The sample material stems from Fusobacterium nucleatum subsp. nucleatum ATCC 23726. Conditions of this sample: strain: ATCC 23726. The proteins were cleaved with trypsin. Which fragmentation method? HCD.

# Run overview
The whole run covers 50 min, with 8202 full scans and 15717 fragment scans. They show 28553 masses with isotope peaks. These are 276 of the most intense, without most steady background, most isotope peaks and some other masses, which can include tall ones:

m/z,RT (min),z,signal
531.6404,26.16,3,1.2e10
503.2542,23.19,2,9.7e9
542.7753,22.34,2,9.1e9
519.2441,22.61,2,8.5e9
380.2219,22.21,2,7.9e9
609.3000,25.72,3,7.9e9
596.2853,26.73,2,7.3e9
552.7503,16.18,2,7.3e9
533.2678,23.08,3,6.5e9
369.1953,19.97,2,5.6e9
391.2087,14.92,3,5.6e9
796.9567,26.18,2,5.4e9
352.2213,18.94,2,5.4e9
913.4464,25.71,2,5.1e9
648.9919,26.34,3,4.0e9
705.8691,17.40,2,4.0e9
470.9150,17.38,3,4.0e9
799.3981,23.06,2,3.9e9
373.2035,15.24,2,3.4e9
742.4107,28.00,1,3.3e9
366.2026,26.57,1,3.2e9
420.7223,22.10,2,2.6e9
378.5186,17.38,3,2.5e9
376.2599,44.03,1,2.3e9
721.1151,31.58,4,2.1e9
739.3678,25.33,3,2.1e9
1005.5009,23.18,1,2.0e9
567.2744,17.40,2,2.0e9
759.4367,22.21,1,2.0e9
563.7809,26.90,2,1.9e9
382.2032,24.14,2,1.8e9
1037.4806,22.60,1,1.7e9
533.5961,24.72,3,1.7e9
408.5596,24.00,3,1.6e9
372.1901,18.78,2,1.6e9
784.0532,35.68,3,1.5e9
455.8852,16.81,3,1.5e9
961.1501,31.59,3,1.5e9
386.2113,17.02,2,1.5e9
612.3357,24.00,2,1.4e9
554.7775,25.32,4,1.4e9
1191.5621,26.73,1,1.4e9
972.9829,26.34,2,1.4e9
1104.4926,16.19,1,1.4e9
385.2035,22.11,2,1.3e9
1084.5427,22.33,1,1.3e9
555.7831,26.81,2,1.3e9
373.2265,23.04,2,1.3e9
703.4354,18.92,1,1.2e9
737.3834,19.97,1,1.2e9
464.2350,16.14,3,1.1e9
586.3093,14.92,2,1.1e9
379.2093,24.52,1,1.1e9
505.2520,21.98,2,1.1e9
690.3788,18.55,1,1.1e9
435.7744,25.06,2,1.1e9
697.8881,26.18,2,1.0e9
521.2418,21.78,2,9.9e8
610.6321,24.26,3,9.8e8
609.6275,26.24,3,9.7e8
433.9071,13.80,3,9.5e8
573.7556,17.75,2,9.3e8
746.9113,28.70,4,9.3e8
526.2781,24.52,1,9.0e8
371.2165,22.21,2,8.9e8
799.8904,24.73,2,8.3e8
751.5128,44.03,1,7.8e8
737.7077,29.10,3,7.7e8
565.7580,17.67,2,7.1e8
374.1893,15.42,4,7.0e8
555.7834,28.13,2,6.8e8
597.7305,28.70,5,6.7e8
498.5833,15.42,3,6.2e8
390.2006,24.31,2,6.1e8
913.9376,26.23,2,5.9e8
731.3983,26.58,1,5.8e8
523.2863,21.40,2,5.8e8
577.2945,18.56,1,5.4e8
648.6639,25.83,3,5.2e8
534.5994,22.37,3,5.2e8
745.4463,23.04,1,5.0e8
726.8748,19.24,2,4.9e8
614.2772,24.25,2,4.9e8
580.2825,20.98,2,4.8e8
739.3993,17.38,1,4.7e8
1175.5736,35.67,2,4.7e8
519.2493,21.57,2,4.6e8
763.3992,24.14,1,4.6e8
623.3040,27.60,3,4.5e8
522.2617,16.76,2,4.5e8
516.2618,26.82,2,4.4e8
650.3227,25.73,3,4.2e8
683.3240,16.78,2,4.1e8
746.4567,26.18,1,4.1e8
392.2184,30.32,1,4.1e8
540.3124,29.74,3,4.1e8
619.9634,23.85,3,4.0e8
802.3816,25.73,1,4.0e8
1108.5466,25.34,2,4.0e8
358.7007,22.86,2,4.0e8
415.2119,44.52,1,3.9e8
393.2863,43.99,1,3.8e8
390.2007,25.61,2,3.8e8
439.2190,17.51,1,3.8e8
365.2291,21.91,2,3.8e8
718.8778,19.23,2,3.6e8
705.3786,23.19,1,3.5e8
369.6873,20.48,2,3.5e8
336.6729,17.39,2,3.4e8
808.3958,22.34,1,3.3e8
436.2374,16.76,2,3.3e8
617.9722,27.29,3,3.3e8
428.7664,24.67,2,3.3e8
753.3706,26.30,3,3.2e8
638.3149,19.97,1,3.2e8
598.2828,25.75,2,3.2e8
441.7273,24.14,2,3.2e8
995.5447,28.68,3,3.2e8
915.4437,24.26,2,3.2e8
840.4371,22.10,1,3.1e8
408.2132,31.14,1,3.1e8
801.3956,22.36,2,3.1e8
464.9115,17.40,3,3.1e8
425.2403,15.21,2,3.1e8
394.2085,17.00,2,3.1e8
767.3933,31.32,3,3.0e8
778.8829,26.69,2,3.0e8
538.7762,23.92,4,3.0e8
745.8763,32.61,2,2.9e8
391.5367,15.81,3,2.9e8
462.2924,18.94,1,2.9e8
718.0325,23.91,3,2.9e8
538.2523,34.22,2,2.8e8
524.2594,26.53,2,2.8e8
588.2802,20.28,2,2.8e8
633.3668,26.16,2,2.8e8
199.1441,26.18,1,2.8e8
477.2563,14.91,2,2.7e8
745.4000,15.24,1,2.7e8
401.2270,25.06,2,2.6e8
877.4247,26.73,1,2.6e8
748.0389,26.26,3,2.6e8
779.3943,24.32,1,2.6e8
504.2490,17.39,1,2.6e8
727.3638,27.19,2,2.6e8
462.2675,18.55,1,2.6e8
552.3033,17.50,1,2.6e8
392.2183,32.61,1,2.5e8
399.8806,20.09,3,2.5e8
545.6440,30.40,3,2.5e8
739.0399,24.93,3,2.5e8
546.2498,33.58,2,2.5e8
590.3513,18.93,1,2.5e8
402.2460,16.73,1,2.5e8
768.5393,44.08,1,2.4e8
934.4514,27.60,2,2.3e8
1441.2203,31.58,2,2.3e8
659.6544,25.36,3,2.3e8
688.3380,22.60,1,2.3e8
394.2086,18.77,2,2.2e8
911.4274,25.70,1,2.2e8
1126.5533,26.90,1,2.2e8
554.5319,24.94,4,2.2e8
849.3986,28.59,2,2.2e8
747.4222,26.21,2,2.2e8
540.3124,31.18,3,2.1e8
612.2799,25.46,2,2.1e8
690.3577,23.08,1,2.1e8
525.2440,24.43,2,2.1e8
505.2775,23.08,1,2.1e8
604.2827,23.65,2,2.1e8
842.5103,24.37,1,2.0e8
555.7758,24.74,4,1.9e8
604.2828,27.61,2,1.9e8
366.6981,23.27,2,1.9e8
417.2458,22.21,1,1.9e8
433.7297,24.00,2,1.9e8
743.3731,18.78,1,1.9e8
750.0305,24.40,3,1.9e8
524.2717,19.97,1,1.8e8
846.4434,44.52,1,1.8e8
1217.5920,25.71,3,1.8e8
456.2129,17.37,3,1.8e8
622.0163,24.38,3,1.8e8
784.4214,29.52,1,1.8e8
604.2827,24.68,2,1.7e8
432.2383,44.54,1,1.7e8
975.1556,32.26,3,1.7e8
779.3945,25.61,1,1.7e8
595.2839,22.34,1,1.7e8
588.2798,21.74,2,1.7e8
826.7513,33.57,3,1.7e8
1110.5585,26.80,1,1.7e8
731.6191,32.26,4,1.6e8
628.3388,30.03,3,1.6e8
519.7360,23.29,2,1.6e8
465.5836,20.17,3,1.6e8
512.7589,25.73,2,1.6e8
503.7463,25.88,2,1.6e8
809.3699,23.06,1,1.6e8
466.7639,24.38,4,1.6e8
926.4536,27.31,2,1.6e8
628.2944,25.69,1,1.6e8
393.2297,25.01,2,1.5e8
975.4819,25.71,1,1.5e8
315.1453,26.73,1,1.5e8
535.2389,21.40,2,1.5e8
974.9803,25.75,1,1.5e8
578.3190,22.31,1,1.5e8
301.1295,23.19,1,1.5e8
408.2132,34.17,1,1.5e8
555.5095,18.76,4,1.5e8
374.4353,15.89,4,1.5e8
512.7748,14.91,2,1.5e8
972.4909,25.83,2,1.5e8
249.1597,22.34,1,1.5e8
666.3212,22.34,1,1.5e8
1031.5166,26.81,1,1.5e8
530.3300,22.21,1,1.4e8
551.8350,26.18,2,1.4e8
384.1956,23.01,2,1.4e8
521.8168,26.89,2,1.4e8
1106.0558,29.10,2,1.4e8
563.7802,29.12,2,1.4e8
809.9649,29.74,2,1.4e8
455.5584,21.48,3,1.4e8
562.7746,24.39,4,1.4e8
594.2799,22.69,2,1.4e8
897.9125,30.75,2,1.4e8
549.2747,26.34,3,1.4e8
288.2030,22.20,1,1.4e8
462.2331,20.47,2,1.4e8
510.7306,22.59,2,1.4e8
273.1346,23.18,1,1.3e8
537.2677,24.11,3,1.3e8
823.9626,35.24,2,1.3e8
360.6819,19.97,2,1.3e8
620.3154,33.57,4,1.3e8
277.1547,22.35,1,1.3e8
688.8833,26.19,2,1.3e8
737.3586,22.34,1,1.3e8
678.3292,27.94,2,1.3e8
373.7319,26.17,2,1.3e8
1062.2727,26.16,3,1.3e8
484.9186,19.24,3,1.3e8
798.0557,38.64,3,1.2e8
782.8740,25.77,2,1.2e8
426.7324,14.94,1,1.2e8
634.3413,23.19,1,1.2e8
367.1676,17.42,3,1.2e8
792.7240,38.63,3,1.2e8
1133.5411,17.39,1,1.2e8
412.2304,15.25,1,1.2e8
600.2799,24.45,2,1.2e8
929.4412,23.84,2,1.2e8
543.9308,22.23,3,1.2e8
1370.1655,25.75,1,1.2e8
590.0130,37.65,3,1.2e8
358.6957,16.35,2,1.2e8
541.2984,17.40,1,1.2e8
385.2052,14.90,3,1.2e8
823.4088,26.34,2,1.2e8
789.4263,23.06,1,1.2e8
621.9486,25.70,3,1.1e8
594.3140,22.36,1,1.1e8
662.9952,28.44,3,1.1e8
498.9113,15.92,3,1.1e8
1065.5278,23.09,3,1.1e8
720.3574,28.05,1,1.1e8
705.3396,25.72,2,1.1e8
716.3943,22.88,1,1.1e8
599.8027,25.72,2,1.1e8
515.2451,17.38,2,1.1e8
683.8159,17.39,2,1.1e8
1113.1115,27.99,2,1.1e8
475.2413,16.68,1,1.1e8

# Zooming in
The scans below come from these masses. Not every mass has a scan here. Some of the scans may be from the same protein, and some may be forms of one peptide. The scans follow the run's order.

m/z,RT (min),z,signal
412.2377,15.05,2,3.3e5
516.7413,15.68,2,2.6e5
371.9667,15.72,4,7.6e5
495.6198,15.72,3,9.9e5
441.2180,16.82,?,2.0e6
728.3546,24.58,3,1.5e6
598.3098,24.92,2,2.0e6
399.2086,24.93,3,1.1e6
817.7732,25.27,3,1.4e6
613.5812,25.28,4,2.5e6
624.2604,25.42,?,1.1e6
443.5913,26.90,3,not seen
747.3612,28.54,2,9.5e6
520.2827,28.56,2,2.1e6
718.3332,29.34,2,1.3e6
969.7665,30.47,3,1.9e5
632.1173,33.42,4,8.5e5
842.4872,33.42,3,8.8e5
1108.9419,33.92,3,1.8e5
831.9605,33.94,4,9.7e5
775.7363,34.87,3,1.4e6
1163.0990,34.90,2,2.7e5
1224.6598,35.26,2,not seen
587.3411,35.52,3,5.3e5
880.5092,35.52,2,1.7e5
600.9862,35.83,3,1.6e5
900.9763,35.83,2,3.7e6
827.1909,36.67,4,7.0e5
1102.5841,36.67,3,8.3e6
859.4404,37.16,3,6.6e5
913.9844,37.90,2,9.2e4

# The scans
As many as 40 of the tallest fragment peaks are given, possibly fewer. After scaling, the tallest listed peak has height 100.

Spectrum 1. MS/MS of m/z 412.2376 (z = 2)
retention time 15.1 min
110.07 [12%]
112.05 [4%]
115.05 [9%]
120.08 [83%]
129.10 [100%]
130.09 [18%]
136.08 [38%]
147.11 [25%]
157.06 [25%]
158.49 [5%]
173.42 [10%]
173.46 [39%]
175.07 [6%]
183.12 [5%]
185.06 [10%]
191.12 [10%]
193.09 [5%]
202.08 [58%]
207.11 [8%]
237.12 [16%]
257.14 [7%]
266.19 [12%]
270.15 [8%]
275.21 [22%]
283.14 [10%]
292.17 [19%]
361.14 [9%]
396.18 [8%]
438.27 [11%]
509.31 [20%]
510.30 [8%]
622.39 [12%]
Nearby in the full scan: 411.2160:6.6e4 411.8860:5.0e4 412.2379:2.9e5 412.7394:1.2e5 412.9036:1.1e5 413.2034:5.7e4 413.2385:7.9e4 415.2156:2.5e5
Interpretation: SNIAYKK
Confidence: 99%
Peaks accounted for:
110.07 [12%] (?)
112.05 [4%] (?)
115.05 [9%] (?)
120.08 [83%] (?)
129.10 [100%] (y1-H2O)
130.09 [18%] (y1-NH3)
136.08 [38%] (immonium Y)
147.11 [25%] (y1)
157.06 [25%] (?)
158.49 [5%] (?)
173.42 [10%] (?)
173.46 [39%] (?)
175.07 [6%] (?)
183.12 [5%] (?)
185.06 [10%] (b2-NH3)
191.12 [10%] (?)
193.09 [5%] (?)
202.08 [58%] (b2)
207.11 [8%] (?)
237.12 [16%] (?)
257.14 [7%] (?)
266.19 [12%] (?)
270.15 [8%] (?)
275.21 [22%] (y2)
283.14 [10%] (?)
292.17 [19%] (?)
361.14 [9%] (?)
396.18 [8%] (?)
438.27 [11%] (y3)
509.31 [20%] (y4)
510.30 [8%] (?)
622.39 [12%] (y5)

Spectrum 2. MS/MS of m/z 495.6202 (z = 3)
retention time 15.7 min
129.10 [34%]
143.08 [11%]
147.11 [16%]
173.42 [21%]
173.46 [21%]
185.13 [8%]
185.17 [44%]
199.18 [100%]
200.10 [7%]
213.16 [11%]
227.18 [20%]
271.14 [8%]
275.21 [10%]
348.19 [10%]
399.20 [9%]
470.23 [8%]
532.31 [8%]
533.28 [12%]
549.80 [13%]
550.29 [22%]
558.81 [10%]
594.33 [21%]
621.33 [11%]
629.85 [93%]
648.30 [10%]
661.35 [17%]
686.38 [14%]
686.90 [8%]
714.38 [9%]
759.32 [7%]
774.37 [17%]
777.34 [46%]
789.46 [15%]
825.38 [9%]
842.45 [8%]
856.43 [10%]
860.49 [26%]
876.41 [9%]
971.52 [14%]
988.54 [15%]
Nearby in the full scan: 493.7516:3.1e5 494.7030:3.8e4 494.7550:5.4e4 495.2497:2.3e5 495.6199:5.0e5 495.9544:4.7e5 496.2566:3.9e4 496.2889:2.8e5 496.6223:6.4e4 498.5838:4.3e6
Interpretation: LIAAQQAKEEQKK
Confidence: 99%
Peaks accounted for:
129.10 [34%] (y1-H2O)
143.08 [11%] (AA internal)
147.11 [16%] (y1)
173.42 [21%] (?)
173.46 [21%] (?)
185.13 [8%] (IA internal)
185.17 [44%] (?)
199.18 [100%] (a2)
200.10 [7%] (AQ internal)
213.16 [11%] (?)
227.18 [20%] (b2)
271.14 [8%] (?)
275.21 [10%] (y2)
348.19 [10%] (?)
399.20 [9%] (?)
470.23 [8%] (?)
532.31 [8%] (y4)
533.28 [12%] (b10-NH3++)
549.80 [13%] (y9-H2O++)
550.29 [22%] (y9-NH3++)
558.81 [10%] (y9++)
594.33 [21%] (y10++)
621.33 [11%] (y11-NH3++)
629.85 [93%] (y11++)
648.30 [10%] (?)
661.35 [17%] (y5)
686.38 [14%] (y12++)
686.90 [8%] (?)
714.38 [9%] (?)
759.32 [7%] (?)
774.37 [17%] (?)
777.34 [46%] (?)
789.46 [15%] (y6)
825.38 [9%] (?)
842.45 [8%] (?)
856.43 [10%] (?)
860.49 [26%] (y7)
876.41 [9%] (?)
971.52 [14%] (y8-NH3)
988.54 [15%] (y8)
Probable second peptide in the scan: LVEDANSNK/2 at m/z 495.25, with b2 213.16, y3 348.19, y6 648.30, y7 777.34, y8 876.41

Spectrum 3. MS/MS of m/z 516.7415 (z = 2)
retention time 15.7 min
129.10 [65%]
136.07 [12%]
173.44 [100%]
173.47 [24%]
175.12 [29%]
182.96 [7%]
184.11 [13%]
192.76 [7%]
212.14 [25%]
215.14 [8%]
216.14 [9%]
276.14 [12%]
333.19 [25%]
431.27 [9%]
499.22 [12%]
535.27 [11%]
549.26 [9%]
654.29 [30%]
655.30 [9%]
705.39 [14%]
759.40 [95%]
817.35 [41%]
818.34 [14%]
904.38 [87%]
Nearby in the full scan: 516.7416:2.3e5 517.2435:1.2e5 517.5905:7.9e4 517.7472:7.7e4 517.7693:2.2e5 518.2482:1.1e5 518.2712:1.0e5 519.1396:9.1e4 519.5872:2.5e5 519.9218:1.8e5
Interpretation: KSYSNYDR
Confidence: 99%
Peaks accounted for:
129.10 [65%] (?)
136.07 [12%] (immonium Y)
173.44 [100%] (?)
173.47 [24%] (?)
175.12 [29%] (y1)
182.96 [7%] (?)
184.11 [13%] (?)
192.76 [7%] (?)
212.14 [25%] (?)
215.14 [8%] (?)
216.14 [9%] (b2)
276.14 [12%] (?)
333.19 [25%] (?)
431.27 [9%] (?)
499.22 [12%] (?)
535.27 [11%] (?)
549.26 [9%] (?)
654.29 [30%] (y5)
655.30 [9%] (?)
705.39 [14%] (?)
759.40 [95%] (?)
817.35 [41%] (y6)
818.34 [14%] (?)
904.38 [87%] (y7)

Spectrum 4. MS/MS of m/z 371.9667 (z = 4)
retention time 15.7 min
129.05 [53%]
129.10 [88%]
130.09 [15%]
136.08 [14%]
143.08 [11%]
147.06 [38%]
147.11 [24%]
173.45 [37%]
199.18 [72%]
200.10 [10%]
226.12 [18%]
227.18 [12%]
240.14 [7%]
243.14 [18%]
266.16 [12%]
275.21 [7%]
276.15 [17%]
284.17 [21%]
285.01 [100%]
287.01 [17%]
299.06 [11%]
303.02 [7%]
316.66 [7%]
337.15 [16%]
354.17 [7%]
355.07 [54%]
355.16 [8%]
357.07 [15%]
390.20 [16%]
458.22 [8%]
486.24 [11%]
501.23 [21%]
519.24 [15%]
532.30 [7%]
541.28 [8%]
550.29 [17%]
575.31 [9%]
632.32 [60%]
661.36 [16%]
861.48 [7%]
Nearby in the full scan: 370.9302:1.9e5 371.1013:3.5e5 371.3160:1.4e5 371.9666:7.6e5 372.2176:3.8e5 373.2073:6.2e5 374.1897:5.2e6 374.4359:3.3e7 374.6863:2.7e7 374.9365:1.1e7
The same neutral mass as scan 2, in a different charge state and at about the same time. Recurring here: scan 2's b2, y1, y2, y4 and y5.
Interpretation: LIAAQQAKEEQKK
Confidence: 90%
Peaks accounted for:
129.05 [53%] (?)
129.10 [88%] (y1-H2O)
130.09 [15%] (y1-NH3)
136.08 [14%] (?)
143.08 [11%] (?)
147.06 [38%] (?)
147.11 [24%] (y1)
173.45 [37%] (?)
199.18 [72%] (a2)
200.10 [10%] (?)
226.12 [18%] (?)
227.18 [12%] (b2)
240.14 [7%] (?)
243.14 [18%] (?)
266.16 [12%] (?)
275.21 [7%] (y2)
276.15 [17%] (?)
284.17 [21%] (?)
285.01 [100%] (?)
287.01 [17%] (?)
299.06 [11%] (?)
303.02 [7%] (?)
316.66 [7%] (?)
337.15 [16%] (?)
354.17 [7%] (?)
355.07 [54%] (?)
355.16 [8%] (?)
357.07 [15%] (?)
390.20 [16%] (?)
458.22 [8%] (?)
486.24 [11%] (?)
501.23 [21%] (?)
519.24 [15%] (?)
532.30 [7%] (y4)
541.28 [8%] (?)
550.29 [17%] (y9-NH3++)
575.31 [9%] (?)
632.32 [60%] (?)
661.36 [16%] (y5)
861.48 [7%] (?)

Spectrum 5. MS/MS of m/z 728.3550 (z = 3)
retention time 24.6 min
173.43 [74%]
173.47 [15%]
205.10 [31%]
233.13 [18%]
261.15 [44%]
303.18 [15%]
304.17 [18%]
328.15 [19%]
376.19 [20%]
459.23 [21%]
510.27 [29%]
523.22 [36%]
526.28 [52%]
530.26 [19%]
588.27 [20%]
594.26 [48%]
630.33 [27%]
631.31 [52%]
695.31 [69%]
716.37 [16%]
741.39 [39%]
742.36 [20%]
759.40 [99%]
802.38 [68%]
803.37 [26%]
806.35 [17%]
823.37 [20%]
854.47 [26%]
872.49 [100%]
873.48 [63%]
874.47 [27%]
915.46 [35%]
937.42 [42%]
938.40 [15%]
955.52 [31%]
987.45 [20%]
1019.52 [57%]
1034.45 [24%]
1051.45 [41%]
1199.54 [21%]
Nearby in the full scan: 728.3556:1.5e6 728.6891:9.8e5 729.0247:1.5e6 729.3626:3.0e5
Interpretation: FGVKPETIM(+15.99)INNQTAM(+15.99)DNK
Confidence: 99%
Peaks accounted for:
173.43 [74%] (?)
173.47 [15%] (?)
205.10 [31%] (b2)
233.13 [18%] (?)
261.15 [44%] (y2)
303.18 [15%] (?)
304.17 [18%] (b3)
328.15 [19%] (PET internal)
376.19 [20%] (y3)
459.23 [21%] (y4-CH4SO)
510.27 [29%] (b9++)
523.22 [36%] (y4)
526.28 [52%] (?)
530.26 [19%] (y5-CH4SO)
588.27 [20%] (PETIM(+15.99) internal)
594.26 [48%] (y5)
630.33 [27%] (?)
631.31 [52%] (y6-CH4SO)
695.31 [69%] (y6)
716.37 [16%] (?)
741.39 [39%] (b7-H2O)
742.36 [20%] (?)
759.40 [99%] (b7)
802.38 [68%] (?)
803.37 [26%] (?)
806.35 [17%] (y7-NH3)
823.37 [20%] (y7)
854.47 [26%] (b8-H2O)
872.49 [100%] (b8)
873.48 [63%] (?)
874.47 [27%] (?)
915.46 [35%] (?)
937.42 [42%] (y8)
938.40 [15%] (?)
955.52 [31%] (b9-CH4SO)
987.45 [20%] (?)
1019.52 [57%] (b9)
1034.45 [24%] (?)
1051.45 [41%] (y9)
1199.54 [21%] (?)

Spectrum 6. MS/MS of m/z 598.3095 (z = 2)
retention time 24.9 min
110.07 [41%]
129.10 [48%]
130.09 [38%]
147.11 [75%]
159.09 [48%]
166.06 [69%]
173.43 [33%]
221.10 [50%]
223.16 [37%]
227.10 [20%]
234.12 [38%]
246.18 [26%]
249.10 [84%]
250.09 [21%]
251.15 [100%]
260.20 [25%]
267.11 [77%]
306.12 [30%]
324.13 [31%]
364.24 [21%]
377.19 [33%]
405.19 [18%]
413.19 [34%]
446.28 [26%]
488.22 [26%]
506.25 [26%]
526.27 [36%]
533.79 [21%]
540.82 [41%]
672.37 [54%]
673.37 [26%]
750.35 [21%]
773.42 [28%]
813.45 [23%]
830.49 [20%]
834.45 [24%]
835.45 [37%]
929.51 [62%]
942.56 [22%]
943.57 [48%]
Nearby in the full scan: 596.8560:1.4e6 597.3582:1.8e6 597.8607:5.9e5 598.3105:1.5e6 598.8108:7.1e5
Interpretation: EHGVTPEWIK
Confidence: 99%
Peaks accounted for:
110.07 [41%] (immonium H)
129.10 [48%] (y1-H2O)
130.09 [38%] (y1-NH3)
147.11 [75%] (y1)
159.09 [48%] (immonium W)
166.06 [69%] (?)
173.43 [33%] (?)
221.10 [50%] (?)
223.16 [37%] (?)
227.10 [20%] (PE internal)
234.12 [38%] (?)
246.18 [26%] (?)
249.10 [84%] (b2-H2O)
250.09 [21%] (?)
251.15 [100%] (?)
260.20 [25%] (y2)
267.11 [77%] (b2)
306.12 [30%] (b3-H2O)
324.13 [31%] (b3)
364.24 [21%] (?)
377.19 [33%] (?)
405.19 [18%] (b4-H2O)
413.19 [34%] (PEW internal)
446.28 [26%] (y3)
488.22 [26%] (?)
506.25 [26%] (?)
526.27 [36%] (?)
533.79 [21%] (y9++)
540.82 [41%] (?)
672.37 [54%] (y5)
673.37 [26%] (?)
750.35 [21%] (b7)
773.42 [28%] (y6)
813.45 [23%] (?)
830.49 [20%] (?)
834.45 [24%] (?)
835.45 [37%] (?)
929.51 [62%] (y8)
942.56 [22%] (?)
943.57 [48%] (?)

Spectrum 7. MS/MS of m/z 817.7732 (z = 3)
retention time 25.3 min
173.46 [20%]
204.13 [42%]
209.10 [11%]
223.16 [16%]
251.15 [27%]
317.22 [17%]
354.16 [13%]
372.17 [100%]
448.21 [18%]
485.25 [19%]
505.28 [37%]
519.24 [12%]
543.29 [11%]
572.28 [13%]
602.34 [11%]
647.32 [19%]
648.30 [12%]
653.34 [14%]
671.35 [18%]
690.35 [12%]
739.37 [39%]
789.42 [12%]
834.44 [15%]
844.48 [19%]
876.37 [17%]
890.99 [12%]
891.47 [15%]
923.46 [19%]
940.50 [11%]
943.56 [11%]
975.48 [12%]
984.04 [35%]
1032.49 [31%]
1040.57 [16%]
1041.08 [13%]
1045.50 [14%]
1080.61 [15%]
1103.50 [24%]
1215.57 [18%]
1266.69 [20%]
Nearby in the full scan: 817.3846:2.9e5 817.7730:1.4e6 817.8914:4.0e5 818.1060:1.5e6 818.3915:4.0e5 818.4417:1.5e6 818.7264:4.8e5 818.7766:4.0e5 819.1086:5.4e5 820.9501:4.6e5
Interpretation: YAHLSVISTNVGEHVNKGDLIGK
Confidence: 99%
Peaks accounted for:
173.46 [20%] (?)
204.13 [42%] (y2)
209.10 [11%] (AH internal)
223.16 [16%] (HL-CO internal)
251.15 [27%] (HL internal)
317.22 [17%] (y3)
354.16 [13%] (b3-H2O)
372.17 [100%] (b3)
448.21 [18%] (?)
485.25 [19%] (b4)
505.28 [37%] (?)
519.24 [12%] (?)
543.29 [11%] (?)
572.28 [13%] (b5)
602.34 [11%] (y6)
647.32 [19%] (?)
648.30 [12%] (?)
653.34 [14%] (b6-H2O)
671.35 [18%] (b6)
690.35 [12%] (?)
739.37 [39%] (?)
789.42 [12%] (?)
834.44 [15%] (y16++)
844.48 [19%] (y8)
876.37 [17%] (?)
890.99 [12%] (y17++)
891.47 [15%] (?)
923.46 [19%] (?)
940.50 [11%] (y18++)
943.56 [11%] (y9)
975.48 [12%] (?)
984.04 [35%] (y19++)
1032.49 [31%] (?)
1040.57 [16%] (y20++)
1041.08 [13%] (?)
1045.50 [14%] (?)
1080.61 [15%] (y10)
1103.50 [24%] (?)
1215.57 [18%] (?)
1266.69 [20%] (y12)

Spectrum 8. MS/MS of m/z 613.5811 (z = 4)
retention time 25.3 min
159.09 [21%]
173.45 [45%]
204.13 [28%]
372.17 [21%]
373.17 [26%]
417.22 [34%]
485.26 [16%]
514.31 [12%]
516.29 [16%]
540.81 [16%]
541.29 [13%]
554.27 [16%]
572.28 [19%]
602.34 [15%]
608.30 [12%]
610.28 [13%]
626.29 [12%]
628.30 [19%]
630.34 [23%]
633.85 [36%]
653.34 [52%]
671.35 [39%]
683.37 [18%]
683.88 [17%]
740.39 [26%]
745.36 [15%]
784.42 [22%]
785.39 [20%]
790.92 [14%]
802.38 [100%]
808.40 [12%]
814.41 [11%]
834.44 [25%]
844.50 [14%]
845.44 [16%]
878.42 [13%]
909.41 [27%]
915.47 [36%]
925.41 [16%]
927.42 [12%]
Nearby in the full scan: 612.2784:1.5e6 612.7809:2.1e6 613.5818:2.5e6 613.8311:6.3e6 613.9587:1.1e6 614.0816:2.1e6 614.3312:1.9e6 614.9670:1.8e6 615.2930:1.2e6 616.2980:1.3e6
Same neutral mass as scan 7, in a different charge state and at about the same time. Shared peaks include that scan's b3, b4, b5, b6, y2, y8 and y16++.
Interpretation: YAHLSVISTNVGEHVNKGDLIGK
Confidence: 99%
Peaks accounted for:
159.09 [21%] (?)
173.45 [45%] (?)
204.13 [28%] (y2)
372.17 [21%] (b3)
373.17 [26%] (?)
417.22 [34%] (?)
485.26 [16%] (b4)
514.31 [12%] (?)
516.29 [16%] (?)
540.81 [16%] (y10++)
541.29 [13%] (?)
554.27 [16%] (b5-H2O)
572.28 [19%] (b5)
602.34 [15%] (?)
608.30 [12%] (?)
610.28 [13%] (?)
626.29 [12%] (?)
628.30 [19%] (?)
630.34 [23%] (?)
633.85 [36%] (y12++)
653.34 [52%] (b6-H2O)
671.35 [39%] (b6)
683.37 [18%] (y13++)
683.88 [17%] (?)
740.39 [26%] (y14++)
745.36 [15%] (?)
784.42 [22%] (b7)
785.39 [20%] (?)
790.92 [14%] (y15++)
802.38 [100%] (?)
808.40 [12%] (?)
814.41 [11%] (?)
834.44 [25%] (y16++)
844.50 [14%] (y8)
845.44 [16%] (?)
878.42 [13%] (?)
909.41 [27%] (?)
915.47 [36%] (?)
925.41 [16%] (?)
927.42 [12%] (?)

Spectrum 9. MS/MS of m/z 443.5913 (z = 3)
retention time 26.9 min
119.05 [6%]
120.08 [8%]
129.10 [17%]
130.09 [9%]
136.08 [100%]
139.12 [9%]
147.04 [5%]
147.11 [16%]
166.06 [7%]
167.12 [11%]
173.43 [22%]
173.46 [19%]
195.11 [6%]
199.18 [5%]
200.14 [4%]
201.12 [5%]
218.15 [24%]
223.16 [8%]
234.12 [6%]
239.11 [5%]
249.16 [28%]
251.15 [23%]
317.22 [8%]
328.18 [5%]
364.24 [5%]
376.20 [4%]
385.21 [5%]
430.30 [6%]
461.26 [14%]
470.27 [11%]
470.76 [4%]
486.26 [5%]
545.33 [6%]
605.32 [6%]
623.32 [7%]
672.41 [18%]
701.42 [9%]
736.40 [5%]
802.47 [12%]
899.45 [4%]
Interpretation: YILHTGVDLVAK
Confidence: 99%
Peaks accounted for:
119.05 [6%] (?)
120.08 [8%] (?)
129.10 [17%] (y1-H2O)
130.09 [9%] (y1-NH3)
136.08 [100%] (immonium Y)
139.12 [9%] (?)
147.04 [5%] (?)
147.11 [16%] (y1)
166.06 [7%] (?)
167.12 [11%] (?)
173.43 [22%] (?)
173.46 [19%] (?)
195.11 [6%] (?)
199.18 [5%] (?)
200.14 [4%] (y2-H2O)
201.12 [5%] (y2-NH3)
218.15 [24%] (y2)
223.16 [8%] (LH-CO internal)
234.12 [6%] (?)
239.11 [5%] (HT internal)
249.16 [28%] (a2)
251.15 [23%] (LH internal)
317.22 [8%] (y3)
328.18 [5%] (VDL internal)
364.24 [5%] (?)
376.20 [4%] (?)
385.21 [5%] (?)
430.30 [6%] (y4)
461.26 [14%] (y9-H2O++)
470.27 [11%] (y9++)
470.76 [4%] (?)
486.26 [5%] (?)
545.33 [6%] (y5)
605.32 [6%] (?)
623.32 [7%] (?)
672.41 [18%] (?)
701.42 [9%] (y7)
736.40 [5%] (?)
802.47 [12%] (y8)
899.45 [4%] (b8)

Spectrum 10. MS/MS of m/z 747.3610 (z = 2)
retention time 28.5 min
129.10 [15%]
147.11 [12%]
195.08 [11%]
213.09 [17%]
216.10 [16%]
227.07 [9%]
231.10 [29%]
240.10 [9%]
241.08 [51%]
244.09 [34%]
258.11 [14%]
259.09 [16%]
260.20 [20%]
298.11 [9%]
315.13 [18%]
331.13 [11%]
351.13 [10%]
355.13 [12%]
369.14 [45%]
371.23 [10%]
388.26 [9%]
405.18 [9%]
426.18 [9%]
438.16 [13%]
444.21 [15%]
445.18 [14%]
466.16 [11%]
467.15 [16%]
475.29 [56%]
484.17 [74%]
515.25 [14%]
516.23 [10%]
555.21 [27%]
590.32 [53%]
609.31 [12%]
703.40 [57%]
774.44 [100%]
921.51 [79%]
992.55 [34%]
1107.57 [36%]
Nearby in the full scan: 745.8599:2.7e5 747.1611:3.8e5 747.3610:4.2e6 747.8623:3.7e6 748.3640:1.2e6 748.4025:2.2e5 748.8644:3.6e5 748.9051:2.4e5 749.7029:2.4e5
Interpretation: EEQDAFALDSQLK
Confidence: 99%
Peaks accounted for:
129.10 [15%] (y1-H2O)
147.11 [12%] (y1)
195.08 [11%] (?)
213.09 [17%] (?)
216.10 [16%] (SQ internal)
227.07 [9%] (?)
231.10 [29%] (a2)
240.10 [9%] (EQ-H2O internal)
241.08 [51%] (b2-H2O)
244.09 [34%] (QD internal)
258.11 [14%] (EQ internal)
259.09 [16%] (b2)
260.20 [20%] (y2)
298.11 [9%] (?)
315.13 [18%] (QDA internal)
331.13 [11%] (DSQ internal)
351.13 [10%] (?)
355.13 [12%] (?)
369.14 [45%] (b3-H2O)
371.23 [10%] (y3-NH3)
388.26 [9%] (y3)
405.18 [9%] (DAFA internal)
426.18 [9%] (?)
438.16 [13%] (?)
444.21 [15%] (?)
445.18 [14%] (?)
466.16 [11%] (?)
467.15 [16%] (?)
475.29 [56%] (y4)
484.17 [74%] (b4-H2O)
515.25 [14%] (?)
516.23 [10%] (?)
555.21 [27%] (b5-H2O)
590.32 [53%] (y5)
609.31 [12%] (y11-H2O++)
703.40 [57%] (y6)
774.44 [100%] (y7)
921.51 [79%] (y8)
992.55 [34%] (y9)
1107.57 [36%] (y10)

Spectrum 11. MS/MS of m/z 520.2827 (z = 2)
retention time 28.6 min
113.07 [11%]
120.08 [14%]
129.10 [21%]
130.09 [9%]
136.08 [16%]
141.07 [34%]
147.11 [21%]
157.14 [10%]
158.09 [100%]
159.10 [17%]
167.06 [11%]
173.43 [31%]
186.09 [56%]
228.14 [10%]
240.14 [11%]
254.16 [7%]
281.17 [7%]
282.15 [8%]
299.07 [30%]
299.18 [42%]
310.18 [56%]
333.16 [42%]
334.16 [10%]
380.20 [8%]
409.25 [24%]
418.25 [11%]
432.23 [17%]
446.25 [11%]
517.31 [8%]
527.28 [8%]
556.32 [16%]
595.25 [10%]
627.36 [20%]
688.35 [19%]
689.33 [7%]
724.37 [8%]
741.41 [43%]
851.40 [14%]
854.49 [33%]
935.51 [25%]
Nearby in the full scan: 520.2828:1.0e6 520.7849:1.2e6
Interpretation: NALNAFVYK
Confidence: 99%
Peaks accounted for:
113.07 [11%] (?)
120.08 [14%] (immonium F)
129.10 [21%] (y1-H2O)
130.09 [9%] (y1-NH3)
136.08 [16%] (immonium Y)
141.07 [34%] (?)
147.11 [21%] (y1)
157.14 [10%] (?)
158.09 [100%] (a2)
159.10 [17%] (?)
167.06 [11%] (?)
173.43 [31%] (?)
186.09 [56%] (b2)
228.14 [10%] (LN internal)
240.14 [11%] (?)
254.16 [7%] (?)
281.17 [7%] (b3-H2O)
282.15 [8%] (b3-NH3)
299.07 [30%] (?)
299.18 [42%] (b3)
310.18 [56%] (y2)
333.16 [42%] (NAF internal)
334.16 [10%] (?)
380.20 [8%] (?)
409.25 [24%] (y3)
418.25 [11%] (?)
432.23 [17%] (NAFV internal)
446.25 [11%] (LNAF internal)
517.31 [8%] (?)
527.28 [8%] (?)
556.32 [16%] (y4)
595.25 [10%] (?)
627.36 [20%] (y5)
688.35 [19%] (?)
689.33 [7%] (?)
724.37 [8%] (y6-NH3)
741.41 [43%] (y6)
851.40 [14%] (?)
854.49 [33%] (y7)
935.51 [25%] (?)

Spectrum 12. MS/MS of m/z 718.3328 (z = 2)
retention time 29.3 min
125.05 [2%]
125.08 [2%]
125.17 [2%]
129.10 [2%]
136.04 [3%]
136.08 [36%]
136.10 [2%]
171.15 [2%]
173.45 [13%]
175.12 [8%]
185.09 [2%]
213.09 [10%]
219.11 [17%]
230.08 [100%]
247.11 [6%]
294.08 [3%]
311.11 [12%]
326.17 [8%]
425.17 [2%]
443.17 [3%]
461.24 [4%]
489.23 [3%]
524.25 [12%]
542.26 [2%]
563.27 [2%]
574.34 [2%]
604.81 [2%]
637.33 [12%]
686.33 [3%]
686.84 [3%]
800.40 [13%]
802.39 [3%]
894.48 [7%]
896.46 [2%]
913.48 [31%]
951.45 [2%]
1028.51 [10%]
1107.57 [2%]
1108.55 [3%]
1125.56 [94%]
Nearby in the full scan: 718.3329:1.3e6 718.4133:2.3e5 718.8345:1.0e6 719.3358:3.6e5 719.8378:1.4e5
Interpretation: YM(+15.99)PDLYLGYER
Confidence: 99%
Peaks accounted for:
125.05 [2%] (?)
125.08 [2%] (?)
125.17 [2%] (?)
129.10 [2%] (?)
136.04 [3%] (?)
136.08 [36%] (immonium Y)
136.10 [2%] (?)
171.15 [2%] (?)
173.45 [13%] (?)
175.12 [8%] (y1)
185.09 [2%] (PD-CO internal)
213.09 [10%] (PD internal)
219.11 [17%] (?)
230.08 [100%] (?)
247.11 [6%] (b2-CH4SO)
294.08 [3%] (?)
311.11 [12%] (b2)
326.17 [8%] (PDL internal)
425.17 [2%] (?)
443.17 [3%] (?)
461.24 [4%] (?)
489.23 [3%] (PDLY internal)
524.25 [12%] (y4)
542.26 [2%] (?)
563.27 [2%] (?)
574.34 [2%] (?)
604.81 [2%] (?)
637.33 [12%] (y5)
686.33 [3%] (p-CH4SO++)
686.84 [3%] (p-CH4SO++ isotope)
800.40 [13%] (y6)
802.39 [3%] (?)
894.48 [7%] (?)
896.46 [2%] (y7-NH3)
913.48 [31%] (y7)
951.45 [2%] (?)
1028.51 [10%] (y8)
1107.57 [2%] (?)
1108.55 [3%] (?)
1125.56 [94%] (y9)

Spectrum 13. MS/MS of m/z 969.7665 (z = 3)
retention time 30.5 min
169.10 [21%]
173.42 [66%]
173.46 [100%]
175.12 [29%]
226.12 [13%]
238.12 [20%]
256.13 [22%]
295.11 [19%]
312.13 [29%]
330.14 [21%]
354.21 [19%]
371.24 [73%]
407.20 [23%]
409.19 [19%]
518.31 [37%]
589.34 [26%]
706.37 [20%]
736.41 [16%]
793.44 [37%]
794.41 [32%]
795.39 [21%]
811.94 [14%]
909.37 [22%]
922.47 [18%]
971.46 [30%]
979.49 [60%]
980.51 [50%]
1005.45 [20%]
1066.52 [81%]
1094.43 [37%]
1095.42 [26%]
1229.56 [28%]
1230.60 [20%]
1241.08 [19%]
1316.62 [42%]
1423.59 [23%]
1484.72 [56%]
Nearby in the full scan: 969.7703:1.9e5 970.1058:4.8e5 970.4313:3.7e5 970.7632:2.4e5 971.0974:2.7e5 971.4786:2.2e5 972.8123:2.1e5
Interpretation: GGGSAPPPDTGGGDDGGAPASYSGEGFAFPVR
Confidence: 90%
Peaks accounted for:
169.10 [21%] (AP internal)
173.42 [66%] (?)
173.46 [100%] (?)
175.12 [29%] (y1)
226.12 [13%] (GAP internal)
238.12 [20%] (?)
256.13 [22%] (SAP internal)
295.11 [19%] (?)
312.13 [29%] (b5-H2O)
330.14 [21%] (b5)
354.21 [19%] (y3-NH3)
371.24 [73%] (y3)
407.20 [23%] (?)
409.19 [19%] (b6-H2O)
518.31 [37%] (y4)
589.34 [26%] (y5)
706.37 [20%] (?)
736.41 [16%] (y6)
793.44 [37%] (y7)
794.41 [32%] (?)
795.39 [21%] (?)
811.94 [14%] (?)
909.37 [22%] (?)
922.47 [18%] (y8)
971.46 [30%] (?)
979.49 [60%] (y9)
980.51 [50%] (?)
1005.45 [20%] (?)
1066.52 [81%] (y10)
1094.43 [37%] (?)
1095.42 [26%] (?)
1229.56 [28%] (?)
1230.60 [20%] (?)
1241.08 [19%] (?)
1316.62 [42%] (y12)
1423.59 [23%] (b18)
1484.72 [56%] (y14)

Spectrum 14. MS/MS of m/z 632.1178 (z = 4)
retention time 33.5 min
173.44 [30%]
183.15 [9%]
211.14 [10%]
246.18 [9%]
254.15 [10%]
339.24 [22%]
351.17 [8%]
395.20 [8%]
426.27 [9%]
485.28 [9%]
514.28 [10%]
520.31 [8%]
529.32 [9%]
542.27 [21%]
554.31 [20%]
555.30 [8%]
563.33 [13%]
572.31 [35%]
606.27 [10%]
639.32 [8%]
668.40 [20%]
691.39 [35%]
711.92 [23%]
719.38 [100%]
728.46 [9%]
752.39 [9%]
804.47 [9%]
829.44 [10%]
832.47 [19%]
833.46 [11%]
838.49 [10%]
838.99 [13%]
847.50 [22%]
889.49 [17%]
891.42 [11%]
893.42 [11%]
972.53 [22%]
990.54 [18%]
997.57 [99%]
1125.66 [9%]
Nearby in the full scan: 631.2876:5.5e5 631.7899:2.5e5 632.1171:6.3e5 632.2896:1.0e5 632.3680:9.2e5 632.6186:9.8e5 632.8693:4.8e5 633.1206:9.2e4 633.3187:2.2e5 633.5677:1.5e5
Interpretation: RSAIGSFLGTLSPLKPGDLGAQIVK
Confidence: 99%
Peaks accounted for:
173.44 [30%] (?)
183.15 [9%] (PL-CO internal)
211.14 [10%] (PL internal)
246.18 [9%] (y2)
254.15 [10%] (?)
339.24 [22%] (PLK internal)
351.17 [8%] (?)
395.20 [8%] (?)
426.27 [9%] (SPLK internal)
485.28 [9%] (b5)
514.28 [10%] (?)
520.31 [8%] (?)
529.32 [9%] (?)
542.27 [21%] (?)
554.31 [20%] (b6-H2O)
555.30 [8%] (?)
563.33 [13%] (y11++)
572.31 [35%] (b6)
606.27 [10%] (?)
639.32 [8%] (?)
668.40 [20%] (y13++)
691.39 [35%] (a7)
711.92 [23%] (y14++)
719.38 [100%] (b7)
728.46 [9%] (y7)
752.39 [9%] (?)
804.47 [9%] (b16-H2O++)
829.44 [10%] (?)
832.47 [19%] (b8)
833.46 [11%] (b17-NH3++)
838.49 [10%] (y17-H2O++)
838.99 [13%] (y17-NH3++)
847.50 [22%] (y17++)
889.49 [17%] (b9)
891.42 [11%] (?)
893.42 [11%] (?)
972.53 [22%] (b10-H2O)
990.54 [18%] (b10)
997.57 [99%] (y10)
1125.66 [9%] (y11)

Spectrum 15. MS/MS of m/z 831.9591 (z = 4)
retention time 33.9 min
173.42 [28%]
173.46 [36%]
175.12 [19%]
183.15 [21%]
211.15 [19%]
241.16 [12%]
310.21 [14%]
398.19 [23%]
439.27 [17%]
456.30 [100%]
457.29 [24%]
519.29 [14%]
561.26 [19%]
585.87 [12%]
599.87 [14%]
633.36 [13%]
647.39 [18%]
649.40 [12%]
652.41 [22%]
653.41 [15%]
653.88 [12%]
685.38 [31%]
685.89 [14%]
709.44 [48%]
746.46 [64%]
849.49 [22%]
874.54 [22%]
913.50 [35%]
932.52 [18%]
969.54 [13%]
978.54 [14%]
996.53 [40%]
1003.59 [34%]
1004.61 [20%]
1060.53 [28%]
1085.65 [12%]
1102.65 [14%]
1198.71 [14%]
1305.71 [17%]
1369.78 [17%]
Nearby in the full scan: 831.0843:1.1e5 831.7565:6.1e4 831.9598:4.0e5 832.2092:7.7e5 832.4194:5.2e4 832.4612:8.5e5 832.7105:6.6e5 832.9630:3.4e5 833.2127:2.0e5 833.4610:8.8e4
Interpretation: KYNLKPLVEIVATGTGGVDPLVM(+15.99)GM(+15.99)GPVPAIR
Confidence: 90%
Peaks accounted for:
173.42 [28%] (?)
173.46 [36%] (?)
175.12 [19%] (y1)
183.15 [21%] (PL-CO internal)
211.15 [19%] (PL internal)
241.16 [12%] (?)
310.21 [14%] (PLV internal)
398.19 [23%] (?)
439.27 [17%] (y4-NH3)
456.30 [100%] (y4)
457.29 [24%] (?)
519.29 [14%] (b4)
561.26 [19%] (?)
585.87 [12%] (?)
599.87 [14%] (b10++)
633.36 [13%] (?)
647.39 [18%] (b5)
649.40 [12%] (b11++)
652.41 [22%] (y6)
653.41 [15%] (?)
653.88 [12%] (?)
685.38 [31%] (y13++)
685.89 [14%] (?)
709.44 [48%] (y7)
746.46 [64%] (?)
849.49 [22%] (?)
874.54 [22%] (?)
913.50 [35%] (y9)
932.52 [18%] (?)
969.54 [13%] (b19-H2O++)
978.54 [14%] (b19++)
996.53 [40%] (y10-CH4SO)
1003.59 [34%] (?)
1004.61 [20%] (?)
1060.53 [28%] (y10)
1085.65 [12%] (b9)
1102.65 [14%] (?)
1198.71 [14%] (b10)
1305.71 [17%] (?)
1369.78 [17%] (?)

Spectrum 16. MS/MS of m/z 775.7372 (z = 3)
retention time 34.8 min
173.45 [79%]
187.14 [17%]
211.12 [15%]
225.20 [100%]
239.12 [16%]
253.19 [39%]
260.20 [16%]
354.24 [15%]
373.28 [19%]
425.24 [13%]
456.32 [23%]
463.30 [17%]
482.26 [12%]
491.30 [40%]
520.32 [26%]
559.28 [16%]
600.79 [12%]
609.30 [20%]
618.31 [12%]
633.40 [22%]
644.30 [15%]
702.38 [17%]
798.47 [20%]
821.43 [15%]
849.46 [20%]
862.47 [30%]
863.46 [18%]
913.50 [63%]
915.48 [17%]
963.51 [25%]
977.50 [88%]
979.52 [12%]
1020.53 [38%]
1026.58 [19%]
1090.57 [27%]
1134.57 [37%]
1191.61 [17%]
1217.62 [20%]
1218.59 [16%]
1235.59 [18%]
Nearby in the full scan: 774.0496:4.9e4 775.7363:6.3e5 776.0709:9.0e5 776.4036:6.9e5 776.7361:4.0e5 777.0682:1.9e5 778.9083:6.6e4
Interpretation: (+26.02)-IITHPNFNGNTLDNDIM(+15.99)LIK
Confidence: 85%
Peaks accounted for:
173.45 [79%] (?)
187.14 [17%] (y3++)
211.12 [15%] (TH-CO internal)
225.20 [100%] (a2)
239.12 [16%] (TH internal)
253.19 [39%] (b2)
260.20 [16%] (y2)
354.24 [15%] (b3)
373.28 [19%] (y3)
425.24 [13%] (?)
456.32 [23%] (y4-CH4SO)
463.30 [17%] (a4)
482.26 [12%] (b8++)
491.30 [40%] (b4)
520.32 [26%] (y4)
559.28 [16%] (b10-NH3++)
600.79 [12%] (?)
609.30 [20%] (b11-H2O++)
618.31 [12%] (b11++)
633.40 [22%] (y5)
644.30 [15%] (?)
702.38 [17%] (b6)
798.47 [20%] (y7-CH4SO)
821.43 [15%] (?)
849.46 [20%] (b7)
862.47 [30%] (y7)
863.46 [18%] (?)
913.50 [63%] (y8-CH4SO)
915.48 [17%] (?)
963.51 [25%] (b8)
977.50 [88%] (y8)
979.52 [12%] (?)
1020.53 [38%] (b9)
1026.58 [19%] (y9-CH4SO)
1090.57 [27%] (y9)
1134.57 [37%] (b10)
1191.61 [17%] (y10)
1217.62 [20%] (b11-H2O)
1218.59 [16%] (b11-NH3)
1235.59 [18%] (b11)

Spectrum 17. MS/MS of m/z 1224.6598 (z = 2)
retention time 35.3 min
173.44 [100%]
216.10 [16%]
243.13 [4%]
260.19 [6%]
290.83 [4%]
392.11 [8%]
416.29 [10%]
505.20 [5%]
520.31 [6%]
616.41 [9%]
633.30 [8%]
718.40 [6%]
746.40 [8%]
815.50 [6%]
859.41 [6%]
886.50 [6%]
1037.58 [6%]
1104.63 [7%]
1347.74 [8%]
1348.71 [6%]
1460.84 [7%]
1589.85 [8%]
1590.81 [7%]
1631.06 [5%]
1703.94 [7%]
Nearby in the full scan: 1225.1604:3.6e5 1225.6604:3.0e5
Interpretation: LKDM(+15.99)ELIELNEAFAAQSLGVIK
Confidence: 90%
Peaks accounted for:
173.44 [100%] (?)
216.10 [16%] (?)
243.13 [4%] (?)
260.19 [6%] (y2)
290.83 [4%] (?)
392.11 [8%] (?)
416.29 [10%] (y4)
505.20 [5%] (?)
520.31 [6%] (?)
616.41 [9%] (y6)
633.30 [8%] (b5)
718.40 [6%] (?)
746.40 [8%] (?)
815.50 [6%] (y8)
859.41 [6%] (?)
886.50 [6%] (?)
1037.58 [6%] (b9-CH4SO)
1104.63 [7%] (y11)
1347.74 [8%] (y13)
1348.71 [6%] (?)
1460.84 [7%] (?)
1589.85 [8%] (y15)
1590.81 [7%] (?)
1631.06 [5%] (?)
1703.94 [7%] (?)

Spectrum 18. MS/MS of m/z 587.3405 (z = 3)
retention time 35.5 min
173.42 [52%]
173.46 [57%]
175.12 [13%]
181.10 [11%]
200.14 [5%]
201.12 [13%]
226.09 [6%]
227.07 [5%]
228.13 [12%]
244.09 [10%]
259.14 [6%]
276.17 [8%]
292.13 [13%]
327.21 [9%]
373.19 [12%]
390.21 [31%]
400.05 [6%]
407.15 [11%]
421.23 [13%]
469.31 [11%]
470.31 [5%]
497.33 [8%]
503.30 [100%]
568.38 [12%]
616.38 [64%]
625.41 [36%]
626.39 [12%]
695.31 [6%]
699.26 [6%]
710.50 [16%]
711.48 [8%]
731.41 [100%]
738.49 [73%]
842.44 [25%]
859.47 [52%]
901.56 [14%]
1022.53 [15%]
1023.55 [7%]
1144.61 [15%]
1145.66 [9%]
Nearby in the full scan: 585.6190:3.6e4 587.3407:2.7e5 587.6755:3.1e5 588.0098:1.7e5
Interpretation: KINLVGLYQDILNTR
Confidence: 99%
Peaks accounted for:
173.42 [52%] (?)
173.46 [57%] (?)
175.12 [13%] (y1)
181.10 [11%] (?)
200.14 [5%] (IN-CO internal)
201.12 [13%] (?)
226.09 [6%] (?)
227.07 [5%] (?)
228.13 [12%] (IN internal)
244.09 [10%] (QD internal)
259.14 [6%] (y2-NH3)
276.17 [8%] (y2)
292.13 [13%] (?)
327.21 [9%] (NLV internal)
373.19 [12%] (y3-NH3)
390.21 [31%] (y3)
400.05 [6%] (?)
407.15 [11%] (YQD internal)
421.23 [13%] (y7-H2O++)
469.31 [11%] (b4)
470.31 [5%] (?)
497.33 [8%] (?)
503.30 [100%] (y4)
568.38 [12%] (b5)
616.38 [64%] (y5)
625.41 [36%] (b6)
626.39 [12%] (?)
695.31 [6%] (?)
699.26 [6%] (?)
710.50 [16%] (a7)
711.48 [8%] (?)
731.41 [100%] (y6)
738.49 [73%] (b7)
842.44 [25%] (y7-NH3)
859.47 [52%] (y7)
901.56 [14%] (b8)
1022.53 [15%] (y8)
1023.55 [7%] (?)
1144.61 [15%] (?)
1145.66 [9%] (?)

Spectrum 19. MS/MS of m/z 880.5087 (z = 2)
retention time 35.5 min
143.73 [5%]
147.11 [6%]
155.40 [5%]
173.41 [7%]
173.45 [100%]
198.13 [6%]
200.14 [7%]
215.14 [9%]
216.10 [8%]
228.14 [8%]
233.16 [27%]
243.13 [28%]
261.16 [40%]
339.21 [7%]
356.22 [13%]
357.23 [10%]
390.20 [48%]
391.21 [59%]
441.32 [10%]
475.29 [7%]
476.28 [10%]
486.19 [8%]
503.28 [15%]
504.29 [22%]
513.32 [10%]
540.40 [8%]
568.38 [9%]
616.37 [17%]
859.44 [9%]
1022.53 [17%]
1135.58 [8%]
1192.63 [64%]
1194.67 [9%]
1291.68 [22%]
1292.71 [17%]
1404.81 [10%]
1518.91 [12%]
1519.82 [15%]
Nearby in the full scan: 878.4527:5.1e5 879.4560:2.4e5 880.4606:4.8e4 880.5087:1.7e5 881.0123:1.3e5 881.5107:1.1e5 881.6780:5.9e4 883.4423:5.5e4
Same neutral mass as scan 18, at another charge and at about the same time. Shared peaks include that scan's b5, y3, y5 and y8.
Interpretation: KINLVGLYQDILNTR
Confidence: 90%
Peaks accounted for:
143.73 [5%] (?)
147.11 [6%] (?)
155.40 [5%] (?)
173.41 [7%] (?)
173.45 [100%] (?)
198.13 [6%] (?)
200.14 [7%] (?)
215.14 [9%] (?)
216.10 [8%] (?)
228.14 [8%] (?)
233.16 [27%] (?)
243.13 [28%] (?)
261.16 [40%] (?)
339.21 [7%] (b3-NH3)
356.22 [13%] (?)
357.23 [10%] (?)
390.20 [48%] (y3)
391.21 [59%] (?)
441.32 [10%] (?)
475.29 [7%] (?)
476.28 [10%] (?)
486.19 [8%] (?)
503.28 [15%] (?)
504.29 [22%] (?)
513.32 [10%] (?)
540.40 [8%] (?)
568.38 [9%] (b5)
616.37 [17%] (y5)
859.44 [9%] (?)
1022.53 [17%] (y8)
1135.58 [8%] (?)
1192.63 [64%] (y10)
1194.67 [9%] (?)
1291.68 [22%] (y11)
1292.71 [17%] (?)
1404.81 [10%] (y12)
1518.91 [12%] (?)
1519.82 [15%] (?)

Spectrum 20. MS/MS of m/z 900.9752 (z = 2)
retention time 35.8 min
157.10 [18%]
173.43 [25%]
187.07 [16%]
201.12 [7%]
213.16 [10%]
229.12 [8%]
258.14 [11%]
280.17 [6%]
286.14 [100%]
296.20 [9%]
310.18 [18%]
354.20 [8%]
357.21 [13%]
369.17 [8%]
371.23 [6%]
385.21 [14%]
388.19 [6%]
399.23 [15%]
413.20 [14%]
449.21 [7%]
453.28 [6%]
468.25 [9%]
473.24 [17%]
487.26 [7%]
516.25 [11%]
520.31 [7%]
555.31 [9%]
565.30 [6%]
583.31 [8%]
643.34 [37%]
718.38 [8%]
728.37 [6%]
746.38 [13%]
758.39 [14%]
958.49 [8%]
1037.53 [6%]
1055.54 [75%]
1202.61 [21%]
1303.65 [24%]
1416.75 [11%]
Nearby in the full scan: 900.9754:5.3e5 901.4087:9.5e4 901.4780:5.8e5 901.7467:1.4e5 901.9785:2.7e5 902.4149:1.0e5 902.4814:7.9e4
Interpretation: VGEVLTFPSIDGLYYK
Confidence: 99%
Peaks accounted for:
157.10 [18%] (b2)
173.43 [25%] (?)
187.07 [16%] (GE internal)
201.12 [7%] (SI internal)
213.16 [10%] (VL internal)
229.12 [8%] (EV internal)
258.14 [11%] (a3)
280.17 [6%] (?)
286.14 [100%] (b3)
296.20 [9%] (?)
310.18 [18%] (y2)
354.20 [8%] (?)
357.21 [13%] (a4)
369.17 [8%] (?)
371.23 [6%] (?)
385.21 [14%] (b4)
388.19 [6%] (?)
399.23 [15%] (GEVL internal)
413.20 [14%] (PSID internal)
449.21 [7%] (DGLY internal)
453.28 [6%] (?)
468.25 [9%] (?)
473.24 [17%] (y3)
487.26 [7%] (?)
516.25 [11%] (?)
520.31 [7%] (?)
555.31 [9%] (?)
565.30 [6%] (?)
583.31 [8%] (?)
643.34 [37%] (y5)
718.38 [8%] (?)
728.37 [6%] (?)
746.38 [13%] (?)
758.39 [14%] (y6)
958.49 [8%] (y8)
1037.53 [6%] (y9-H2O)
1055.54 [75%] (y9)
1202.61 [21%] (y10)
1303.65 [24%] (y11)
1416.75 [11%] (y12)

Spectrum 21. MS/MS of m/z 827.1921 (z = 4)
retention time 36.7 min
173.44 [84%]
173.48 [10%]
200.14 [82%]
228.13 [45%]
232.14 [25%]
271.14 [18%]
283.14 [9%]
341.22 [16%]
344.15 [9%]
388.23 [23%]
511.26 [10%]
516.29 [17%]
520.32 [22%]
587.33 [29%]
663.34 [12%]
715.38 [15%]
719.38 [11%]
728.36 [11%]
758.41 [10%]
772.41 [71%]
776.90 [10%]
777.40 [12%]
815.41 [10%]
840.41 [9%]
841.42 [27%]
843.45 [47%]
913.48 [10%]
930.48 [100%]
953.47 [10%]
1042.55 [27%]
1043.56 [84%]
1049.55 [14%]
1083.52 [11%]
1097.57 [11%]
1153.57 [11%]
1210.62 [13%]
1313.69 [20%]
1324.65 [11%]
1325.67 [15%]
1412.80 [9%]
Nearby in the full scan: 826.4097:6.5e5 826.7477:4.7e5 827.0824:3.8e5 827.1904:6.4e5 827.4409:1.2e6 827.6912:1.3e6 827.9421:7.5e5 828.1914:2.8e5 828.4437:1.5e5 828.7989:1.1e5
Interpretation: NILEETKVDPANIDEVIVGNVLSAGQAQGVGR
Confidence: 99%
Peaks accounted for:
173.44 [84%] (?)
173.48 [10%] (?)
200.14 [82%] (a2)
228.13 [45%] (b2)
232.14 [25%] (y2)
271.14 [18%] (VGN internal)
283.14 [9%] (PAN internal)
341.22 [16%] (b3)
344.15 [9%] (DEV internal)
388.23 [23%] (y4)
511.26 [10%] (?)
516.29 [17%] (y5)
520.32 [22%] (?)
587.33 [29%] (y6)
663.34 [12%] (?)
715.38 [15%] (y7)
719.38 [11%] (b13++)
728.36 [11%] (?)
758.41 [10%] (?)
772.41 [71%] (y8)
776.90 [10%] (b14++)
777.40 [12%] (b14++ isotope)
815.41 [10%] (?)
840.41 [9%] (?)
841.42 [27%] (b15++)
843.45 [47%] (y9)
913.48 [10%] (?)
930.48 [100%] (y10)
953.47 [10%] (?)
1042.55 [27%] (b9)
1043.56 [84%] (y11)
1049.55 [14%] (?)
1083.52 [11%] (?)
1097.57 [11%] (?)
1153.57 [11%] (?)
1210.62 [13%] (?)
1313.69 [20%] (y14)
1324.65 [11%] (?)
1325.67 [15%] (?)
1412.80 [9%] (?)

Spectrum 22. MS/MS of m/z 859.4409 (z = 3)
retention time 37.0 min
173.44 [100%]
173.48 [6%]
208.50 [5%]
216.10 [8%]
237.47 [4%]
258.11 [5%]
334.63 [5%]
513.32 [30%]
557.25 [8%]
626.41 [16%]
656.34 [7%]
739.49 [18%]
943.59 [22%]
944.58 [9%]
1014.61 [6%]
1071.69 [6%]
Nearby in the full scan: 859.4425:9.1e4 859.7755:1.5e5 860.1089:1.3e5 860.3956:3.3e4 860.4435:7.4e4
Interpretation: AGEADLVIAGGTESM(+15.99)SGAGFILPGAIR
Confidence: 90%
Peaks accounted for:
173.44 [100%] (?)
173.48 [6%] (?)
208.50 [5%] (?)
216.10 [8%] (GGT internal)
237.47 [4%] (?)
258.11 [5%] (b3)
334.63 [5%] (?)
513.32 [30%] (y5)
557.25 [8%] (b6)
626.41 [16%] (y6)
656.34 [7%] (b7)
739.49 [18%] (y7)
943.59 [22%] (y9)
944.58 [9%] (?)
1014.61 [6%] (y10)
1071.69 [6%] (?)

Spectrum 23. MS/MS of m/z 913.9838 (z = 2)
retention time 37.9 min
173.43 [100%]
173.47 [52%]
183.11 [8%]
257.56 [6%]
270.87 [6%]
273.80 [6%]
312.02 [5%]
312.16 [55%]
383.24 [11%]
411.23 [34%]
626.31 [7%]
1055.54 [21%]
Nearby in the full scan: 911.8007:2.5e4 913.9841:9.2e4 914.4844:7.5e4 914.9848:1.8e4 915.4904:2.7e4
Interpretation: (+26.02)-VGEVLTFPSIDGLYYK
Confidence: 40%
Peaks accounted for:
173.43 [100%] (?)
173.47 [52%] (?)
183.11 [8%] (b2)
257.56 [6%] (?)
270.87 [6%] (?)
273.80 [6%] (?)
312.02 [5%] (?)
312.16 [55%] (b3)
383.24 [11%] (?)
411.23 [34%] (b4)
626.31 [7%] (y5-NH3)
1055.54 [21%] (y9)

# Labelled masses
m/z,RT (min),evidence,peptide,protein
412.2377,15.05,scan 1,SNIAYKK,TolC family protein (D5RDQ9)
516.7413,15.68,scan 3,KSYSNYDR,TolC family protein (D5RDQ9)
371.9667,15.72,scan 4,LIAAQQAKEEQKK,"Peptidase, M23 family (D5RBI0)"
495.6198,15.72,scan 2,LIAAQQAKEEQKK,"Peptidase, M23 family (D5RBI0)"
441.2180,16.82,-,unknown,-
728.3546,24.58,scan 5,FGVKPETIM(+15.99)INNQTAM(+15.99)DNK,"Peptidase, M23 family (D5RBI0)"
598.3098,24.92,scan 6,EHGVTPEWIK,atoB
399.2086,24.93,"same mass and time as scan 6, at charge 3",EHGVTPEWIK,atoB
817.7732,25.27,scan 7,YAHLSVISTNVGEHVNKGDLIGK,"Peptidase, M23 family (D5RBI0)"
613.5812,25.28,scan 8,YAHLSVISTNVGEHVNKGDLIGK,"Peptidase, M23 family (D5RBI0)"
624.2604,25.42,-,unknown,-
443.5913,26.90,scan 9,YILHTGVDLVAK,"Peptidase, M23 family (D5RBI0)"
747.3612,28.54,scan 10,EEQDAFALDSQLK,atoB
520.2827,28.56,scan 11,NALNAFVYK,TolC family protein (D5RDQ9)
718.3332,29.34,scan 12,YM(+15.99)PDLYLGYER,TolC family protein (D5RDQ9)
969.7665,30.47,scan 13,GGGSAPPPDTGGGDDGGAPASYSGEGFAFPVR,"Peptidase, M23 family (D5RBI0)"
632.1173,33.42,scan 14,RSAIGSFLGTLSPLKPGDLGAQIVK,atoB
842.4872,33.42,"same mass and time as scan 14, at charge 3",RSAIGSFLGTLSPLKPGDLGAQIVK,atoB
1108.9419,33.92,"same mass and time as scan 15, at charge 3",KYNLKPLVEIVATGTGGVDPLVM(+15.99)GM(+15.99)GPVPAIR,atoB
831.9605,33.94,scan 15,KYNLKPLVEIVATGTGGVDPLVM(+15.99)GM(+15.99)GPVPAIR,atoB
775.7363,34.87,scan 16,(+26.02)-IITHPNFNGNTLDNDIM(+15.99)LIK,"Trypsin (P00761) of Sus scrofa, a contaminant"
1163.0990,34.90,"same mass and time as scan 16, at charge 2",(+26.02)-IITHPNFNGNTLDNDIM(+15.99)LIK,"Trypsin (P00761) of Sus scrofa, a contaminant"
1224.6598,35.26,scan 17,LKDM(+15.99)ELIELNEAFAAQSLGVIK,atoB
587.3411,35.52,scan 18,KINLVGLYQDILNTR,TolC family protein (D5RDQ9)
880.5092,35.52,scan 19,KINLVGLYQDILNTR,TolC family protein (D5RDQ9)
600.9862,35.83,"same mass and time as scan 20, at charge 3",VGEVLTFPSIDGLYYK,"Peptidase, M23 family (D5RBI0)"
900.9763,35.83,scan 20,VGEVLTFPSIDGLYYK,"Peptidase, M23 family (D5RBI0)"
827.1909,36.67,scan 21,NILEETKVDPANIDEVIVGNVLSAGQAQGVGR,atoB
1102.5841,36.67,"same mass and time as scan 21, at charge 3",NILEETKVDPANIDEVIVGNVLSAGQAQGVGR,atoB
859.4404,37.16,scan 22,AGEADLVIAGGTESM(+15.99)SGAGFILPGAIR,atoB
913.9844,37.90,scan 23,(+26.02)-VGEVLTFPSIDGLYYK (only a guess),"Peptidase, M23 family (D5RBI0), if the peptide is right"

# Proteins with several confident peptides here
- Scans 1, 3, 11, 12, 18 and 19: 5 peptides of TolC family protein (HMPREF0397_1344, D5RDQ9). These scans cover residues 160-174, 285-303, 381-387 and 424-432 of its 437 residues.
- Scans 2, 4, 5, 7, 8, 9, 13 and 20: 6 peptides of Peptidase, M23 family (HMPREF0397_0565, D5RBI0). These scans cover residues 108-126, 129-144, 199-211, 222-253, 272-283 and 320-342 of its 372 residues. Scan 23 may belong here too.
- Scans 6, 10, 14, 15, 17, 21 and 22: 7 peptides of Acetyl-CoA C-acetyltransferase (atoB, D5RE94). These scans cover residues 11-67, 104-130, 174-186, 267-298, 308-329 and 334-343 of its 402 residues.